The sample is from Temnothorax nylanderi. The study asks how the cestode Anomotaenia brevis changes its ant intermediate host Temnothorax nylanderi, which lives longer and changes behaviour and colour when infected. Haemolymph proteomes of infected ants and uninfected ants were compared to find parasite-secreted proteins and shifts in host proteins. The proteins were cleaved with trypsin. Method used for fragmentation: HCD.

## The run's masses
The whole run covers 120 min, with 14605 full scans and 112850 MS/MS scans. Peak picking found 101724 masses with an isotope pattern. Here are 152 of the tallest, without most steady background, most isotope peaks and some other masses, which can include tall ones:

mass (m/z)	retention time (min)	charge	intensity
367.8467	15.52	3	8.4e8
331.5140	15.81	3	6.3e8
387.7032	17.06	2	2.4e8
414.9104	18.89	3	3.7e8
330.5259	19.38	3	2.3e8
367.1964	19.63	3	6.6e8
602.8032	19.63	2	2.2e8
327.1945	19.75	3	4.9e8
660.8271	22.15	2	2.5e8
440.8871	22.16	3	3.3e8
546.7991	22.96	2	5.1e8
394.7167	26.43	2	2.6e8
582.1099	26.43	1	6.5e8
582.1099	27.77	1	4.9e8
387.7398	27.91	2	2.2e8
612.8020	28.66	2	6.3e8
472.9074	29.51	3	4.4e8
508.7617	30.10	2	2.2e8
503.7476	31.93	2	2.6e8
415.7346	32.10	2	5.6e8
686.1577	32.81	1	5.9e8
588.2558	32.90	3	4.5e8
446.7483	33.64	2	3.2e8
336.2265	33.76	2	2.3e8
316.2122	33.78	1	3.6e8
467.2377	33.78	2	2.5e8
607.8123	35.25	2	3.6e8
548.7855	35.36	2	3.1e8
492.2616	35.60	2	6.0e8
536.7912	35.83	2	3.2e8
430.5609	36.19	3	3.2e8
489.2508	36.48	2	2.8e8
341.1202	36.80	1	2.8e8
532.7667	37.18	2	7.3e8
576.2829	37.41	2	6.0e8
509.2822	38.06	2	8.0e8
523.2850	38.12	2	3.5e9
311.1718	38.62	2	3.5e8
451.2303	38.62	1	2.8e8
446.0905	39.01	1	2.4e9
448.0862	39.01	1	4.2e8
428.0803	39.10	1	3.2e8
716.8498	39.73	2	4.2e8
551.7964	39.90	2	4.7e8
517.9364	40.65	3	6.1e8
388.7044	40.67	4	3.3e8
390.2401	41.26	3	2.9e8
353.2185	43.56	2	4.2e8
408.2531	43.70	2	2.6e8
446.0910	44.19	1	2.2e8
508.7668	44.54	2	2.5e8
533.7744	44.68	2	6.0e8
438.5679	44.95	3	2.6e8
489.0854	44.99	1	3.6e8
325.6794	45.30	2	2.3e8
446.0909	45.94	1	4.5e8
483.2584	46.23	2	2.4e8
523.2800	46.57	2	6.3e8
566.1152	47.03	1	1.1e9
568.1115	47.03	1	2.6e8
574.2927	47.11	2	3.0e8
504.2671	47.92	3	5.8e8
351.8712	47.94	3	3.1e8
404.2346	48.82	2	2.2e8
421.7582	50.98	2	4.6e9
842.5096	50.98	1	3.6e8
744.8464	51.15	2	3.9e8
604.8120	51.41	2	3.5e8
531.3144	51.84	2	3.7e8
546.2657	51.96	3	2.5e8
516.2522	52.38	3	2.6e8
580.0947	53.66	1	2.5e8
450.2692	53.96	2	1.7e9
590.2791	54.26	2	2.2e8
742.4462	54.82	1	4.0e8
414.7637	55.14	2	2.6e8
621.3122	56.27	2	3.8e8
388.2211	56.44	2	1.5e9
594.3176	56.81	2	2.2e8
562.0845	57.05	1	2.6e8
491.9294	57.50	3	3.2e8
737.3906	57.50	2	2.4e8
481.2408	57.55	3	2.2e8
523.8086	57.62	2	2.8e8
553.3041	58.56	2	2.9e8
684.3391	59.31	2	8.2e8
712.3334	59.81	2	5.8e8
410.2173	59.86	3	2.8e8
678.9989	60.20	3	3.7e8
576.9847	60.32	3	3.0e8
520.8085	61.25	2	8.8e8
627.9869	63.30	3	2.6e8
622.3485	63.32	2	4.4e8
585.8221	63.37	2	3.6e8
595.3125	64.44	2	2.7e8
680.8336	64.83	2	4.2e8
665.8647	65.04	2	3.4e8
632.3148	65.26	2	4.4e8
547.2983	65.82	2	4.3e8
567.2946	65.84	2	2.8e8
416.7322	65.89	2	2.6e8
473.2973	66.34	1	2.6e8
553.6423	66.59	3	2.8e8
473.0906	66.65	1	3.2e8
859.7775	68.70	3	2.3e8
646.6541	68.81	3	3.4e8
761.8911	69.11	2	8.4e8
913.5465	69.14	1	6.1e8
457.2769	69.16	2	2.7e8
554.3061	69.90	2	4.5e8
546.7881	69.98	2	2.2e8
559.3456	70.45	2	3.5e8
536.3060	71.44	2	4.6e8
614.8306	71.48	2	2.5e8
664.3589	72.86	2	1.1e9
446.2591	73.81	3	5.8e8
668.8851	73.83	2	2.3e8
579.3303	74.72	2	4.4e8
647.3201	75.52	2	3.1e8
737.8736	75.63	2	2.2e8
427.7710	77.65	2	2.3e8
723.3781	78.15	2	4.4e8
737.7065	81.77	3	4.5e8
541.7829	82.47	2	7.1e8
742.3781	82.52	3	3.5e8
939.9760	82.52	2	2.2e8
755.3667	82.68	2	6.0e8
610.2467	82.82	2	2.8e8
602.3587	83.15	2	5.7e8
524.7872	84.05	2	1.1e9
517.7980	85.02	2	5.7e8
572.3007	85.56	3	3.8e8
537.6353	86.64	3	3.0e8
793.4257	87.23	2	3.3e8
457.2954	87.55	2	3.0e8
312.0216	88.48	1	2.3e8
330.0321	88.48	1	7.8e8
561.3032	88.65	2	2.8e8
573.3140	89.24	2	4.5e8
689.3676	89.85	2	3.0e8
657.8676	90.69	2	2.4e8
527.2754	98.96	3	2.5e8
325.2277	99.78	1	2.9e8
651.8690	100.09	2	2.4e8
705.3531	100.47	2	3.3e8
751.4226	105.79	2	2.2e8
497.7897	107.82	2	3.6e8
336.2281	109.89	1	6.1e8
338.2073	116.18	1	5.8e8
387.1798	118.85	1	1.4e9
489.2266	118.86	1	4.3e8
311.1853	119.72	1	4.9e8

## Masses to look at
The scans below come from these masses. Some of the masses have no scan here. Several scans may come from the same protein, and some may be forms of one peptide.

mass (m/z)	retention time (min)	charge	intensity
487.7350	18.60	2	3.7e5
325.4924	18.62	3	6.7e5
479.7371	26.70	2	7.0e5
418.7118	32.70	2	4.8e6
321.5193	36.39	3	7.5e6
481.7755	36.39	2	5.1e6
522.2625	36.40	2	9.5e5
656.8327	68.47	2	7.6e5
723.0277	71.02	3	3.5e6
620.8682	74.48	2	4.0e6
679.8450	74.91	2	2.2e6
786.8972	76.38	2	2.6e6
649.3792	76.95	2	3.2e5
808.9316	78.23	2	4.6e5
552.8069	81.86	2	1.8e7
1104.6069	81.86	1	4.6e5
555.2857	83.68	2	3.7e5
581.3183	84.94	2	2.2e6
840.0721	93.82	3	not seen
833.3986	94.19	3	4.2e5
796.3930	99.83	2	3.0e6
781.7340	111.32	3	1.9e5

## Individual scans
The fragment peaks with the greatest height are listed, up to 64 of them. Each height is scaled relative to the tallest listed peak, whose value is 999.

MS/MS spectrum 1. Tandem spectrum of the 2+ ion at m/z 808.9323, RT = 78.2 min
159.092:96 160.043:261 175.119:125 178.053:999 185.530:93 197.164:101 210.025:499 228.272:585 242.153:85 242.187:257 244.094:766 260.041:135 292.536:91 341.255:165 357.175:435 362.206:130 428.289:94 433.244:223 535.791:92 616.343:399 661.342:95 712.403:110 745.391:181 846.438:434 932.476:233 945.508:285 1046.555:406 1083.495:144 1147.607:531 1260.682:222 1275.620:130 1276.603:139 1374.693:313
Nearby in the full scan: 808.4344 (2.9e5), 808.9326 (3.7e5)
Ion assignments: 175.119 (y1), 616.343 (y6), 745.391 (y7), 846.438 (y8), 945.508 (y9), 1046.555 (y10), 1147.607 (y11), 1260.682 (y12), 244.094 (b2), 357.175 (b3), 242.153 (int QL)
Top candidate: DQLLTTVTEPVSTGR
Estimated probability: 99%
Alternatives: none
Source protein: L-lactate dehydrogenase (DBV15_01095, A0A4S2J9V1, Temnothorax longispinosus)

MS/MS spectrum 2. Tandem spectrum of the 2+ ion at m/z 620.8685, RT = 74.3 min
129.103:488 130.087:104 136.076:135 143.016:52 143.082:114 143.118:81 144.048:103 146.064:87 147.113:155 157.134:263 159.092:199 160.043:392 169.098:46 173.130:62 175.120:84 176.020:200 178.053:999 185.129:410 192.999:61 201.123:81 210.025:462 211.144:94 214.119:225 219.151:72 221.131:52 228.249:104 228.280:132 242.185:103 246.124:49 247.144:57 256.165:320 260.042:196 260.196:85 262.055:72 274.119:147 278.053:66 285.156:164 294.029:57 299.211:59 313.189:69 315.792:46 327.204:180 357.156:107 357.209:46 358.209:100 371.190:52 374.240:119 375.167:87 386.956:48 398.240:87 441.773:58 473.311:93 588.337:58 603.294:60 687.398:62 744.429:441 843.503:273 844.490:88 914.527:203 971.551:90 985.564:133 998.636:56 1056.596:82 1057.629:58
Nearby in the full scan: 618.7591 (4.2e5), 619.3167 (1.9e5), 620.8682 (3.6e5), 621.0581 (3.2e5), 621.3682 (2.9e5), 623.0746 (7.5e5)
Ion assignments: 147.113 (y1), 260.196 (y2), 374.240 (y3), 473.311 (y4), 588.337 (y5), 687.398 (y6), 744.429 (y7), 843.503 (y8), 914.527 (y9), 985.564 (y10), 1056.596 (y11), 185.129 (b2), 256.165 (b3), 327.204 (b4), 398.240 (b5), 129.103 (y1-H2O), 130.087 (y1-NH3), 242.185 (y2-H2O), 357.209 (y3-NH3), 157.134 (a2), 214.119 (int AAA), 285.156 (int AAAA), 313.189 (int AAAV), 371.190 (int VGVD)
Top candidate: LAAAAVGVDVNLK
Estimated probability: 99%
Alternatives: none
Source protein: Glutathione S-transferase 1-like isoform X3 (LOC112460054, A0A6J1QER2, Temnothorax curvispinosus)

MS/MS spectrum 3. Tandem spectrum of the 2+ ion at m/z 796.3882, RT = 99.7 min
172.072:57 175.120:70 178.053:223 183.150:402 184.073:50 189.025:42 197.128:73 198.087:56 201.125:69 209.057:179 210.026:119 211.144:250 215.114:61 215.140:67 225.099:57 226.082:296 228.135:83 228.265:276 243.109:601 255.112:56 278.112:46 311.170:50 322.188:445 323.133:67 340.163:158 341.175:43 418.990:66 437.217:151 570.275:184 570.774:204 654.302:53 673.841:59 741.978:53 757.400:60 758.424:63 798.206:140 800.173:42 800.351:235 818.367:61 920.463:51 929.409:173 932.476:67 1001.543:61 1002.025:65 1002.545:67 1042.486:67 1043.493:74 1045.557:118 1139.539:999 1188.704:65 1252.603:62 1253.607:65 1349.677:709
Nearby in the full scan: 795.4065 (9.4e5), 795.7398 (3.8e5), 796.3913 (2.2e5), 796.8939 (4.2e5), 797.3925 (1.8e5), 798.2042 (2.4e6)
Ion assignments: 175.120 (y1), 322.188 (y2), 437.217 (y3), 800.351 (y6), 929.409 (y7), 1042.486 (y8), 1139.539 (y9), 570.275 (y9^2+), 1252.603 (y10), 1349.677 (y11), 243.109 (b2), 340.163 (b3), 225.099 (b2-H2O), 226.082 (b2-NH3), 323.133 (b3-NH3), 215.114 (a2), 183.150 (int PL-CO), 211.144 (int PL), 570.774 (y9^2+ isotope), 1043.493 (y8 isotope), 1253.607 (y10 isotope)
Top candidate: NQPLPLEFTDDFR
Estimated probability: 90%
Alternatives: none
Source protein: folate gamma-glutamyl hydrolase (LOC112466505, A0A6J1RBX0, Temnothorax curvispinosus)

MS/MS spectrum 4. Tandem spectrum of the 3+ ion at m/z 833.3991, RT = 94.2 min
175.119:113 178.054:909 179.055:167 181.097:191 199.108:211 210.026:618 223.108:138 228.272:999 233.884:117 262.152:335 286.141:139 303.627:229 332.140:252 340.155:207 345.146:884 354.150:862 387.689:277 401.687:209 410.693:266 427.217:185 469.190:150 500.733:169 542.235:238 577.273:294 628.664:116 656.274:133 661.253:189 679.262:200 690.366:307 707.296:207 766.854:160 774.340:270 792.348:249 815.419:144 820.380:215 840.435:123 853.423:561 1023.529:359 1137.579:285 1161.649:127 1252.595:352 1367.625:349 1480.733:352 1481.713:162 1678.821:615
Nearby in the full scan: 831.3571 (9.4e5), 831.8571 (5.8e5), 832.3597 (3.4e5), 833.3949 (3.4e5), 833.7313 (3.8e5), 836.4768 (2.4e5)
Ion assignments: 175.119 (y1), 262.152 (y2), 577.273 (y4), 690.366 (y5), 853.423 (y6), 427.217 (y6^2+), 1023.529 (y8), 1137.579 (y9), 1252.595 (y10), 1367.625 (y11), 1480.733 (y12), 1678.821 (y14), 707.296 (b6), 354.150 (b6^2+), 820.380 (b7), 410.693 (b7^2+), 766.854 (b14^2+), 469.190 (b4-H2O), 303.627 (b5-H2O^2+), 345.146 (b6-H2O^2+), 401.687 (b7-H2O^2+), 500.733 (b9-H2O^2+), 181.097 (int PT-H2O), 199.108 (int PT)
Top candidate: M[Oxidation]NPQHT[Dehydrated]IPTLDDNGLYLWESR
Estimated probability: 60%
Alternatives: something else, 40%
Source protein: Glutathione S-transferase 1-like isoform X3 (LOC112460054, A0A6J1QER2, Temnothorax curvispinosus), if the peptide is right

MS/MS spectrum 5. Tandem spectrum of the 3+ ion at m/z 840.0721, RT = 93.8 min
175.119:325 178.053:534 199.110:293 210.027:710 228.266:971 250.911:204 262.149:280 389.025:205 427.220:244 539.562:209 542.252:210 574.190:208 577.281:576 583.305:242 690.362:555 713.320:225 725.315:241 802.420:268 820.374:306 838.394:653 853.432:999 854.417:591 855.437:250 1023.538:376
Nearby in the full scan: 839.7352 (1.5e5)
Ion assignments: 175.119 (y1), 262.149 (y2), 577.281 (y4), 690.362 (y5), 853.432 (y6), 427.220 (y6^2+), 1023.538 (y8), 725.315 (b6), 838.394 (b7), 820.374 (b7-H2O), 199.110 (int PT), 542.252 (int PTLDD)
Top candidate: M[Oxidation]NPQHTIPTLDDNGLYLWESR with an M+2 precursor
Estimated probability: 85%
Alternatives: something else, 15%
Source protein: Glutathione S-transferase 1-like isoform X3 (LOC112460054, A0A6J1QER2, Temnothorax curvispinosus)

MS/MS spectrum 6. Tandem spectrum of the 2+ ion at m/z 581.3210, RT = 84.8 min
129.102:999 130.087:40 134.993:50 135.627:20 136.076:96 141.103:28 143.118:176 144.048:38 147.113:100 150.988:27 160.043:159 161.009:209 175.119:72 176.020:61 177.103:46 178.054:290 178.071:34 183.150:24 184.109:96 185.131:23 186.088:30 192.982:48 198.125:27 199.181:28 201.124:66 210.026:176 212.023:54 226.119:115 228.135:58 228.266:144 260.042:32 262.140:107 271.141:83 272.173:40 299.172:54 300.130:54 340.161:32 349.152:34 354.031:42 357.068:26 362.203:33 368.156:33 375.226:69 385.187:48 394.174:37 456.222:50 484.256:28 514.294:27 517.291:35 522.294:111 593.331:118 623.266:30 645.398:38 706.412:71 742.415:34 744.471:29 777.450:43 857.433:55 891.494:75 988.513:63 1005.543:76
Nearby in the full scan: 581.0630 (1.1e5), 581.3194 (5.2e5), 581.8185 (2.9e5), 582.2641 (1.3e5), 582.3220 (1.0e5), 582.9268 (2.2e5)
Ion assignments: 147.113 (y1), 262.140 (y2), 375.226 (y3), 522.294 (y4), 593.331 (y5), 706.412 (y6), 777.450 (y7), 891.494 (y8), 1005.543 (y9), 271.141 (b2), 385.187 (b3), 456.222 (b4), 130.087 (y1-NH3), 988.513 (y9-NH3), 368.156 (b3-NH3), 129.102 (a1), 185.131 (int AL), 186.088 (int NA), 299.172 (int NAL), 300.130 (int NNA)
Top candidate: [Carbamidomethyl]-VNNALAFLDK
Estimated probability: 90%
Alternatives: none
Source protein: Glutathione S-transferase 1-like isoform X3 (LOC112460054, A0A6J1QER2, Temnothorax curvispinosus)

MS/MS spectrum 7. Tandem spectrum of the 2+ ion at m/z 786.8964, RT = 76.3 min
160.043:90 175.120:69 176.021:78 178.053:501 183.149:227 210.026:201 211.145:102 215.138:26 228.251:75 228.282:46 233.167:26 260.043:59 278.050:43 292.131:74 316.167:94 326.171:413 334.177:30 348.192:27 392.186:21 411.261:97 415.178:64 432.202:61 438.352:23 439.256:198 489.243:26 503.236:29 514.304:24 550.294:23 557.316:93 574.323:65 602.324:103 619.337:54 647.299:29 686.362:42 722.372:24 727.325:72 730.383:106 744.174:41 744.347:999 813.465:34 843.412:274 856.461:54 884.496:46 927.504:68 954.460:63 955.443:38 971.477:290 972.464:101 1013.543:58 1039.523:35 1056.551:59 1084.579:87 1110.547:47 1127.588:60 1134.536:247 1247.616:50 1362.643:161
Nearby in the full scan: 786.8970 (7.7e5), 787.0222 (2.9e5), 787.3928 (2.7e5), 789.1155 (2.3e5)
Ion assignments: 175.120 (y1), 432.202 (y3), 503.236 (y4), 647.299 (y6), 744.347 (y7), 843.412 (y8), 971.477 (y9), 1134.536 (y10), 1247.616 (y11), 1362.643 (y12), 211.145 (b2), 326.171 (b3), 439.256 (b4), 602.324 (b5), 730.383 (b6), 415.178 (y3-NH3), 727.325 (y7-NH3), 954.460 (y9-NH3), 183.149 (a2), 411.261 (a4), 574.323 (a5), 292.131 (int YQ)
Top candidate: PIDLYQVPGSAPC[Carbamidomethyl]R
Estimated probability: 99%
Alternatives: none
Source protein: Glutathione S-transferase 1-like isoform X3 (LOC112460054, A0A6J1QER2, Temnothorax curvispinosus)

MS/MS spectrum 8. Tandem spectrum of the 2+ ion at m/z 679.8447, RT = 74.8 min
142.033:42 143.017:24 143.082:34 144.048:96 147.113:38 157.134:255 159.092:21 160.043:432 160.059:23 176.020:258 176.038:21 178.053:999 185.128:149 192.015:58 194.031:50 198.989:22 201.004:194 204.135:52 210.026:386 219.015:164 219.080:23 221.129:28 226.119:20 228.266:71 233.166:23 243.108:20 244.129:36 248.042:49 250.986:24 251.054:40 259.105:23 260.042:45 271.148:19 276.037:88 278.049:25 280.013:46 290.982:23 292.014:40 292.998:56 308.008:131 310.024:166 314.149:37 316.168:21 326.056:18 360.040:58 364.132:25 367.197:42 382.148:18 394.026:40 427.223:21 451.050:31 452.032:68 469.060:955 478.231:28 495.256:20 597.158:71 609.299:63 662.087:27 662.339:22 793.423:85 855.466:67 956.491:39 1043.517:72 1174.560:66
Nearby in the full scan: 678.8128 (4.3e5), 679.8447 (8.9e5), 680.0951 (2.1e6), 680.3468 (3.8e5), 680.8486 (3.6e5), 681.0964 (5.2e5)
Ion assignments: 147.113 (y1), 204.135 (y2), 367.197 (y3), 495.256 (y4), 609.299 (y5), 793.423 (y7), 956.491 (y8), 1043.517 (y9), 1174.560 (y10), 185.128 (b2), 316.168 (b3), 478.231 (y4-NH3), 157.134 (a2)
Top candidate: AIMSYLANQYGK
Estimated probability: 90%
Alternatives: none
Source protein: Glutathione S-transferase 1-like isoform X3 (LOC112460054, A0A6J1QER2, Temnothorax curvispinosus)

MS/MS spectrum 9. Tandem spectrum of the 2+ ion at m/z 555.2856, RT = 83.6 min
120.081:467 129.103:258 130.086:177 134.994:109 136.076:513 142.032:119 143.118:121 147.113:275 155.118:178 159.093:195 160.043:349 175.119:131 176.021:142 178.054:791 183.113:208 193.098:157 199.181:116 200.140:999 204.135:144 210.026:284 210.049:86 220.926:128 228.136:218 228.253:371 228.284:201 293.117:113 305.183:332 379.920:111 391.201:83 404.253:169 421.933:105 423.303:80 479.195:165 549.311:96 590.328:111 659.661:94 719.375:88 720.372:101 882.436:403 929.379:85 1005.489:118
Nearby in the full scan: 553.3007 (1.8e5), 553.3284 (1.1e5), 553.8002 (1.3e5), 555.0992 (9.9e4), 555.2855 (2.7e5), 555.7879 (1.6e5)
Ion assignments: 147.113 (y1), 204.135 (y2), 305.183 (y3), 404.253 (y4), 590.328 (y5), 719.375 (y6), 882.436 (y7), 228.136 (b2), 391.201 (b3), 129.103 (y1-H2O), 130.086 (y1-NH3), 200.140 (a2), 479.195 (int YEW), 136.076 (imm(Y)), 159.093 (imm(W))
Top candidate: NLYEWVTGK
Estimated probability: 99%
Alternatives: none
Source protein: folate gamma-glutamyl hydrolase (LOC112466505, A0A6J1RBX0, Temnothorax curvispinosus)

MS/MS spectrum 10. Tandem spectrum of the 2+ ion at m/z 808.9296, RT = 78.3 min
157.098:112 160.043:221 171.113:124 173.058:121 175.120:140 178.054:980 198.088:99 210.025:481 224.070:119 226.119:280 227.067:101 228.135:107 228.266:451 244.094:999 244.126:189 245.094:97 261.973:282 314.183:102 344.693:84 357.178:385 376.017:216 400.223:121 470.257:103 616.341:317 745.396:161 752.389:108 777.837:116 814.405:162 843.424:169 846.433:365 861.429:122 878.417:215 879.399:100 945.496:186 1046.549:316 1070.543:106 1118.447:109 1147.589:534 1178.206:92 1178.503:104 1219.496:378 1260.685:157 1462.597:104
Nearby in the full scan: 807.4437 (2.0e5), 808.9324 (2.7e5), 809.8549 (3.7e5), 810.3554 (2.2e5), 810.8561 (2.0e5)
The same precursor as scan 1 and at about the same time. Shared peaks include that scan's y1, y6, y7, y8, y9, y10, y11 and y12.
Ion assignments: 175.120 (y1), 616.341 (y6), 745.396 (y7), 846.433 (y8), 945.496 (y9), 1046.549 (y10), 1147.589 (y11), 1260.685 (y12), 244.094 (b2), 357.178 (b3), 470.257 (b4), 227.067 (b2-NH3)
Top candidate: DQLLTTVTEPVSTGR
Estimated probability: 99%
Alternatives: none
Source protein: L-lactate dehydrogenase (DBV15_01095, A0A4S2J9V1, Temnothorax longispinosus)

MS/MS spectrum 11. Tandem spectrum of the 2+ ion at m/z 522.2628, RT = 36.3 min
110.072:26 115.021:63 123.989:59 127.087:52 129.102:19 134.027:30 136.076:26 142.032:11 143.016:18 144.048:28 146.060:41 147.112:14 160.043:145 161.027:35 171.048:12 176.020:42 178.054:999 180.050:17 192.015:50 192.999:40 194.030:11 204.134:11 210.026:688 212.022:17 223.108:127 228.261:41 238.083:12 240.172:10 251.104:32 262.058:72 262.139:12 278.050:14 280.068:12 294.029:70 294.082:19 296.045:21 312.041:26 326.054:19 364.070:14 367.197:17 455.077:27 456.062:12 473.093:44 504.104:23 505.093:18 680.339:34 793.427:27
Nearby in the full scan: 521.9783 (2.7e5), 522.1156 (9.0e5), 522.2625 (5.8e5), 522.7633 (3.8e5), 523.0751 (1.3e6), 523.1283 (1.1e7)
Relative to scan 8, the neutral mass is about 315.16 Da lighter. Recurring here: scan 8's y1, y2, y3 and y7.
Ion assignments: 147.112 (y1), 204.134 (y2), 367.197 (y3), 680.339 (y6), 793.427 (y7), 251.104 (b2), 129.102 (y1-H2O), 223.108 (a2), 136.076 (imm(Y))
Top candidate: SYLANQYGK
Estimated probability: 70%
Alternatives: something else, 30%
Source protein: Glutathione S-transferase 1-like isoform X3 (LOC112460054, A0A6J1QER2, Temnothorax curvispinosus), if the peptide is right

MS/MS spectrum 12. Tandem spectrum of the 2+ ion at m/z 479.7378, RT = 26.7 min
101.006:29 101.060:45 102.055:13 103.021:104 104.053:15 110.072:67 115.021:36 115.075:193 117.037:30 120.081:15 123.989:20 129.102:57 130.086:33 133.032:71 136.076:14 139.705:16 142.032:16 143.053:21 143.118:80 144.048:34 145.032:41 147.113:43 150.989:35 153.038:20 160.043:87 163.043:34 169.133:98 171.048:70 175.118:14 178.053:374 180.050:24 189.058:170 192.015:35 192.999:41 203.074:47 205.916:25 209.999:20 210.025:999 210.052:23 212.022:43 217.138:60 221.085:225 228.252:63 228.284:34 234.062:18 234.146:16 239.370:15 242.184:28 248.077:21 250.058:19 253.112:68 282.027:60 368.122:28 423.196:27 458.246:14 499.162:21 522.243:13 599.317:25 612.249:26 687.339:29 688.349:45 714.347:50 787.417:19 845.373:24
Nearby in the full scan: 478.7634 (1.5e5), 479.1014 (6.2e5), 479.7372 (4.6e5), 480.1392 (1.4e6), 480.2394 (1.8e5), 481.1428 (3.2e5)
Ion assignments: 147.113 (y1), 234.146 (y2), 599.317 (y5), 714.347 (y6), 423.196 (y7^2+), 612.249 (b5), 129.102 (y1-H2O), 130.086 (y1-NH3), 217.138 (a2), 104.053 (imm(M)), 110.072 (imm(H))
Top candidate: LMDHDLSK
Estimated probability: 90%
Alternatives: none
Source protein: Glutathione S-transferase 1-like isoform X3 (LOC112460054, A0A6J1QER2, Temnothorax curvispinosus)

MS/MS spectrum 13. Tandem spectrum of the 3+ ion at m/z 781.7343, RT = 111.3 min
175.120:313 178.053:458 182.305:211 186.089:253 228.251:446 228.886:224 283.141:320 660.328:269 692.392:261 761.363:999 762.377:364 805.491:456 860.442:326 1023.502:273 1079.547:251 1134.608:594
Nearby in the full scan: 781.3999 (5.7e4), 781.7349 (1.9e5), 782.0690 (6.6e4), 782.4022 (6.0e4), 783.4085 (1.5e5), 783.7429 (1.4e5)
Ion assignments: 175.120 (y1), 660.328 (y5), 761.363 (y6), 860.442 (y7), 1023.502 (y8), 186.089 (b2), 283.141 (b3)
Top candidate: NAPPDVLGILAEEYVTANYHR with an M+1 precursor
Estimated probability: 90%
Alternatives: none
Source protein: folate gamma-glutamyl hydrolase (LOC112466505, A0A6J1RBX0, Temnothorax curvispinosus)

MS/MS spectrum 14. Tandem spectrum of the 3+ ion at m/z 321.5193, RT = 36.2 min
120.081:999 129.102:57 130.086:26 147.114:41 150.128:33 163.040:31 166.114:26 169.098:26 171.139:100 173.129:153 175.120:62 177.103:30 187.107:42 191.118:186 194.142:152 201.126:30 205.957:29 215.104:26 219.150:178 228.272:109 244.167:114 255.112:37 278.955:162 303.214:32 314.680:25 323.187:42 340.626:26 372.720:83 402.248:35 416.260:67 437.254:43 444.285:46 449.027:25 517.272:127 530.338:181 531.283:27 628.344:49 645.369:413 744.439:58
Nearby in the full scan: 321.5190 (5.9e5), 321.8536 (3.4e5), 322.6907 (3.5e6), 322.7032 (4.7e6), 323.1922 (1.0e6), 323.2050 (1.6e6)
Ion assignments: 147.114 (y1), 303.214 (y2), 530.338 (y4), 645.369 (y5), 323.187 (y5^2+), 744.439 (y6), 372.720 (y6^2+), 129.102 (y1-H2O), 130.086 (y1-NH3), 628.344 (y5-NH3), 314.680 (y5-NH3^2+), 437.254 (y7-H2O^2+), 191.118 (a2), 187.107 (int VD-CO), 215.104 (int VD), 120.081 (imm(F))
Top candidate: AFVDNIRK
Estimated probability: 99%
Alternatives: none
Source protein: Glutathione S-transferase 1-like isoform X3 (LOC112460054, A0A6J1QER2, Temnothorax curvispinosus)

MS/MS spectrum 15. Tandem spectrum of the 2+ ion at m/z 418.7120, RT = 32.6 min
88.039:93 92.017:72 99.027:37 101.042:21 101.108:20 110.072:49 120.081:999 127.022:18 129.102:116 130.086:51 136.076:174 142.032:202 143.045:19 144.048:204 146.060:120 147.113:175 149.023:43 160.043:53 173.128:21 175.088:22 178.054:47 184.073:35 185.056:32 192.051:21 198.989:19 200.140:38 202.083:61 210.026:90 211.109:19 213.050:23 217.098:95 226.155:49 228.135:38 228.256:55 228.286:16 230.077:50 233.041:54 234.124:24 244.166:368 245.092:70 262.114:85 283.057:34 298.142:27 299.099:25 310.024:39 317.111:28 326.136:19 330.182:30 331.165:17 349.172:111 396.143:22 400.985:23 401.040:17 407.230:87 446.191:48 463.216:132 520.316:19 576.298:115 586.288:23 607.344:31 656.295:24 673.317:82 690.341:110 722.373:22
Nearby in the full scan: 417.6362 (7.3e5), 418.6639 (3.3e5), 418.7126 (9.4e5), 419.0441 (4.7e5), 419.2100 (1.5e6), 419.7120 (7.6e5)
Ion assignments: 147.113 (y1), 244.166 (y2), 407.230 (y3), 520.316 (y4), 607.344 (y5), 722.373 (y6), 230.077 (b2), 317.111 (b3), 129.102 (y1-H2O), 130.086 (y1-NH3), 226.155 (y2-H2O), 213.050 (b2-NH3), 299.099 (b3-H2O), 202.083 (a2), 88.039 (imm(D)), 101.108 (imm(K)), 136.076 (imm(Y))
Top candidate: NDSLYPK
Estimated probability: 99%
Alternatives: none
Source protein: Glutathione S-transferase 1-like isoform X3 (LOC112460054, A0A6J1QER2, Temnothorax curvispinosus)

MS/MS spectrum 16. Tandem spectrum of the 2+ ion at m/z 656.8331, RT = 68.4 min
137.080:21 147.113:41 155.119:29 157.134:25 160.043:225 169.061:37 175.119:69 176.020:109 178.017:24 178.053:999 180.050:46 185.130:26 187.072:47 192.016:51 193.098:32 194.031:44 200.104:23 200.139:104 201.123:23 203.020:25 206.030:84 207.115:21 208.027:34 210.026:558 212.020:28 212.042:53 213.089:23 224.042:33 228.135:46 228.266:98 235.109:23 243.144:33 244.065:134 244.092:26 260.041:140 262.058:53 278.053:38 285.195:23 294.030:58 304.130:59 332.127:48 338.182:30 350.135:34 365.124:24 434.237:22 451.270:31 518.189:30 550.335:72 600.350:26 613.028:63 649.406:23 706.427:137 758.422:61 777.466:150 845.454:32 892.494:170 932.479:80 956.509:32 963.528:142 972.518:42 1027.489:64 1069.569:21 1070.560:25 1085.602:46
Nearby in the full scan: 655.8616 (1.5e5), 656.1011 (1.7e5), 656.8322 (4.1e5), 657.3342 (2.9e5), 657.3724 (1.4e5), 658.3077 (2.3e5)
Ion assignments: 175.119 (y1), 338.182 (y2), 451.270 (y3), 550.335 (y4), 649.406 (y5), 706.427 (y6), 777.466 (y7), 892.494 (y8), 963.528 (y9), 187.072 (b2), 350.135 (b3), 434.237 (y3-NH3), 169.061 (b2-H2O), 332.127 (b3-H2O), 518.189 (b5-H2O), 228.135 (int AGV), 244.092 (int DAG)
Top candidate: EGYADAGVVIYR
Estimated probability: 99%
Alternatives: none
Source protein: folate gamma-glutamyl hydrolase (LOC112466505, A0A6J1RBX0, Temnothorax curvispinosus)

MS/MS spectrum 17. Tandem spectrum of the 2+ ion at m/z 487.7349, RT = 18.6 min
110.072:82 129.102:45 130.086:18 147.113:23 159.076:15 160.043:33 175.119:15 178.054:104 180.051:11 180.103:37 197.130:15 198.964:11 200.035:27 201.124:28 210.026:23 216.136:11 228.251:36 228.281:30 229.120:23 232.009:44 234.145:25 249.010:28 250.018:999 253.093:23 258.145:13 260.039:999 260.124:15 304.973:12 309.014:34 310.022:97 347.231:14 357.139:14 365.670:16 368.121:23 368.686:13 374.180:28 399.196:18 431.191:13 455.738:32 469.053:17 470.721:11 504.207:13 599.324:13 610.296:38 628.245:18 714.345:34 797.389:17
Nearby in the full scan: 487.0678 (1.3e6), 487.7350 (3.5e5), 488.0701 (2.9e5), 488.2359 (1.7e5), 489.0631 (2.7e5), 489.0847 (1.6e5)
Compared with scan 12, this peptide measures about 15.99 Da heavier. Recurring here: that scan's y1, y2, y5 and y6. Moved by the same mass, divided by the ion's charge: that scan's b5 to 628.245, y7^2+ to 431.191.
Ion assignments: 147.113 (y1), 234.145 (y2), 347.231 (y3), 599.324 (y5), 714.345 (y6), 431.191 (y7^2+), 628.245 (b5), 129.102 (y1-H2O), 130.086 (y1-NH3), 216.136 (y2-H2O), 399.196 (y7-CH4SO^2+), 197.130 (b2-CH4SO), 455.738 (parent-CH4SO^2+), 110.072 (imm(H))
Top candidate: LM[Oxidation]DHDLSK
Estimated probability: 90%
Alternatives: none
Source protein: Glutathione S-transferase 1-like isoform X3 (LOC112460054, A0A6J1QER2, Temnothorax curvispinosus)

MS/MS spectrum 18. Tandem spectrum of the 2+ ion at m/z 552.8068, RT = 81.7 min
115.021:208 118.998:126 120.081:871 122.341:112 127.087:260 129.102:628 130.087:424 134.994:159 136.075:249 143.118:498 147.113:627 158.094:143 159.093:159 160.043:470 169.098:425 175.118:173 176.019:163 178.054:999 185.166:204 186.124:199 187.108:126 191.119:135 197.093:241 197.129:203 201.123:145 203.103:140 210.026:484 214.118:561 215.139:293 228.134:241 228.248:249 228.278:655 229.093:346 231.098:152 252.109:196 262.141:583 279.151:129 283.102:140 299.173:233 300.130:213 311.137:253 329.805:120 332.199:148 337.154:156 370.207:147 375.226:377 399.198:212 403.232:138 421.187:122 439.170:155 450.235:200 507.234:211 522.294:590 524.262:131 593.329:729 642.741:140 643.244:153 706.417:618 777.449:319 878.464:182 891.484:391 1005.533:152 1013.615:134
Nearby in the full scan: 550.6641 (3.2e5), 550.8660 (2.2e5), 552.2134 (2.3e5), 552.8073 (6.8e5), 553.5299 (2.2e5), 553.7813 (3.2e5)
Against scan 6, the neutral mass is about 57.03 Da lighter. The peaks in common include that scan's y2, y3, y4, y5, y6, y7, y8 and y9. Moved by the same mass: that scan's b2 to 214.118, b4 to 399.198.
Ion assignments: 147.113 (y1), 262.141 (y2), 375.226 (y3), 522.294 (y4), 593.329 (y5), 706.417 (y6), 777.449 (y7), 891.484 (y8), 1005.533 (y9), 214.118 (b2), 399.198 (b4), 129.102 (y1-H2O), 130.087 (y1-NH3), 197.093 (b2-NH3), 311.137 (b3-NH3), 186.124 (a2), 299.173 (int NAL), 300.130 (int NNA), 332.199 (int LAF), 370.207 (int NALA), 403.232 (int ALAF), 120.081 (imm(F))
Top candidate: VNNALAFLDK
Estimated probability: 99%
Alternatives: none
Source protein: Glutathione S-transferase 1-like isoform X3 (LOC112460054, A0A6J1QER2, Temnothorax curvispinosus)

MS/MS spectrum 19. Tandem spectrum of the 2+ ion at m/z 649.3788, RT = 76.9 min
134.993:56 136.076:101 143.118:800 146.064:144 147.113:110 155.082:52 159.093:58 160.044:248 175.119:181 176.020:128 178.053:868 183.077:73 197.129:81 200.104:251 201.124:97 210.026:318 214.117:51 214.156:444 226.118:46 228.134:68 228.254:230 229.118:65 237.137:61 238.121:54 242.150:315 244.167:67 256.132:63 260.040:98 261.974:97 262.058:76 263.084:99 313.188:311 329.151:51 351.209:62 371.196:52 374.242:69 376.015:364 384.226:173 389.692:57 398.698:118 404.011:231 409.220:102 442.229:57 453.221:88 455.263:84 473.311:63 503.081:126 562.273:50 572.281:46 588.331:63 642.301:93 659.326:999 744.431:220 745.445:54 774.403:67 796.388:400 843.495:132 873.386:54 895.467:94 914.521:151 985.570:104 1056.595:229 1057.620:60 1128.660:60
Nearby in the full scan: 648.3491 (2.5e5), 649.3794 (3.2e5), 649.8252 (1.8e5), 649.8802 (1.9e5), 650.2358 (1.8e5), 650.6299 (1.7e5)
Relative to scan 2, the neutral mass is about 57.02 Da heavier. The peaks in common include scan 2's y3, y4, y5, y7, y8, y9, y10 and y11. Shifted by that mass: that scan's b2 to 242.150, b3 to 313.188, b4 to 384.226, b5 to 455.263.
Ion assignments: 147.113 (y1), 374.242 (y3), 473.311 (y4), 588.331 (y5), 744.431 (y7), 843.495 (y8), 914.521 (y9), 985.570 (y10), 1056.595 (y11), 242.150 (b2), 313.188 (b3), 384.226 (b4), 455.263 (b5), 143.118 (a1), 214.156 (a2), 214.117 (int AAA), 228.134 (int AVG), 371.196 (int VGVD), 442.229 (int DVNL)
Top candidate: [Carbamidomethyl]-LAAAAVGVDVNLK
Estimated probability: 70%
Alternatives: something else, 30%
Source protein: Glutathione S-transferase 1-like isoform X3 (LOC112460054, A0A6J1QER2, Temnothorax curvispinosus), if the peptide is right

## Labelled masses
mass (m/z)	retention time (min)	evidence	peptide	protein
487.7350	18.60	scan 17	LM[Oxidation]DHDLSK	Glutathione S-transferase 1-like isoform X3 (A0A6J1QER2)
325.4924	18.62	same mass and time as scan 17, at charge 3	LM[Oxidation]DHDLSK	Glutathione S-transferase 1-like isoform X3 (A0A6J1QER2)
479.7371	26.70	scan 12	LMDHDLSK	Glutathione S-transferase 1-like isoform X3 (A0A6J1QER2)
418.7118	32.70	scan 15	NDSLYPK	Glutathione S-transferase 1-like isoform X3 (A0A6J1QER2)
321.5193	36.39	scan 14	AFVDNIRK	Glutathione S-transferase 1-like isoform X3 (A0A6J1QER2)
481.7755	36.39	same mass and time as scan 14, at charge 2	AFVDNIRK	Glutathione S-transferase 1-like isoform X3 (A0A6J1QER2)
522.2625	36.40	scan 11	SYLANQYGK (uncertain)	Glutathione S-transferase 1-like isoform X3 (A0A6J1QER2), if the peptide is right
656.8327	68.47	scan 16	EGYADAGVVIYR	folate gamma-glutamyl hydrolase (A0A6J1RBX0)
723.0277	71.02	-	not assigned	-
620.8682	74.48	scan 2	LAAAAVGVDVNLK	Glutathione S-transferase 1-like isoform X3 (A0A6J1QER2)
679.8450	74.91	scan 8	AIMSYLANQYGK	Glutathione S-transferase 1-like isoform X3 (A0A6J1QER2)
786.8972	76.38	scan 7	PIDLYQVPGSAPC[Carbamidomethyl]R	Glutathione S-transferase 1-like isoform X3 (A0A6J1QER2)
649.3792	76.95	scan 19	[Carbamidomethyl]-LAAAAVGVDVNLK (uncertain)	Glutathione S-transferase 1-like isoform X3 (A0A6J1QER2), if the peptide is right
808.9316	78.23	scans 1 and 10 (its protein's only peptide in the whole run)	DQLLTTVTEPVSTGR	L-lactate dehydrogenase (A0A4S2J9V1) (rests on one peptide)
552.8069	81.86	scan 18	VNNALAFLDK	Glutathione S-transferase 1-like isoform X3 (A0A6J1QER2)
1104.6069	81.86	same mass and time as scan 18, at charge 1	VNNALAFLDK	Glutathione S-transferase 1-like isoform X3 (A0A6J1QER2)
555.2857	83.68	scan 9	NLYEWVTGK	folate gamma-glutamyl hydrolase (A0A6J1RBX0)
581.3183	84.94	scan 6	[Carbamidomethyl]-VNNALAFLDK	Glutathione S-transferase 1-like isoform X3 (A0A6J1QER2)
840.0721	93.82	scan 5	M[Oxidation]NPQHTIPTLDDNGLYLWESR with an M+2 precursor	Glutathione S-transferase 1-like isoform X3 (A0A6J1QER2)
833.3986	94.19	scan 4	M[Oxidation]NPQHT[Dehydrated]IPTLDDNGLYLWESR (uncertain)	Glutathione S-transferase 1-like isoform X3 (A0A6J1QER2), if the peptide is right
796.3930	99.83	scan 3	NQPLPLEFTDDFR	folate gamma-glutamyl hydrolase (A0A6J1RBX0)
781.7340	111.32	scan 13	NAPPDVLGILAEEYVTANYHR with an M+1 precursor	folate gamma-glutamyl hydrolase (A0A6J1RBX0)

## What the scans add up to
- Scans 2, 5, 6, 7, 8, 12, 14, 15, 17 and 18: 8 peptides of Glutathione S-transferase 1-like isoform X3 (LOC112460054, A0A6J1QER2, Temnothorax curvispinosus). These scans cover residues 81-87, 180-193, 197-209, 226-258, 310-319, 348-355 and 386-393 of its 395 residues. Scans 4, 11 and 19 may belong here too.
- Scans 3, 9, 13 and 16: 4 peptides of folate gamma-glutamyl hydrolase (LOC112466505, A0A6J1RBX0, Temnothorax curvispinosus). These scans cover residues 116-127, 169-181, 188-208 and 260-268 of its 344 residues.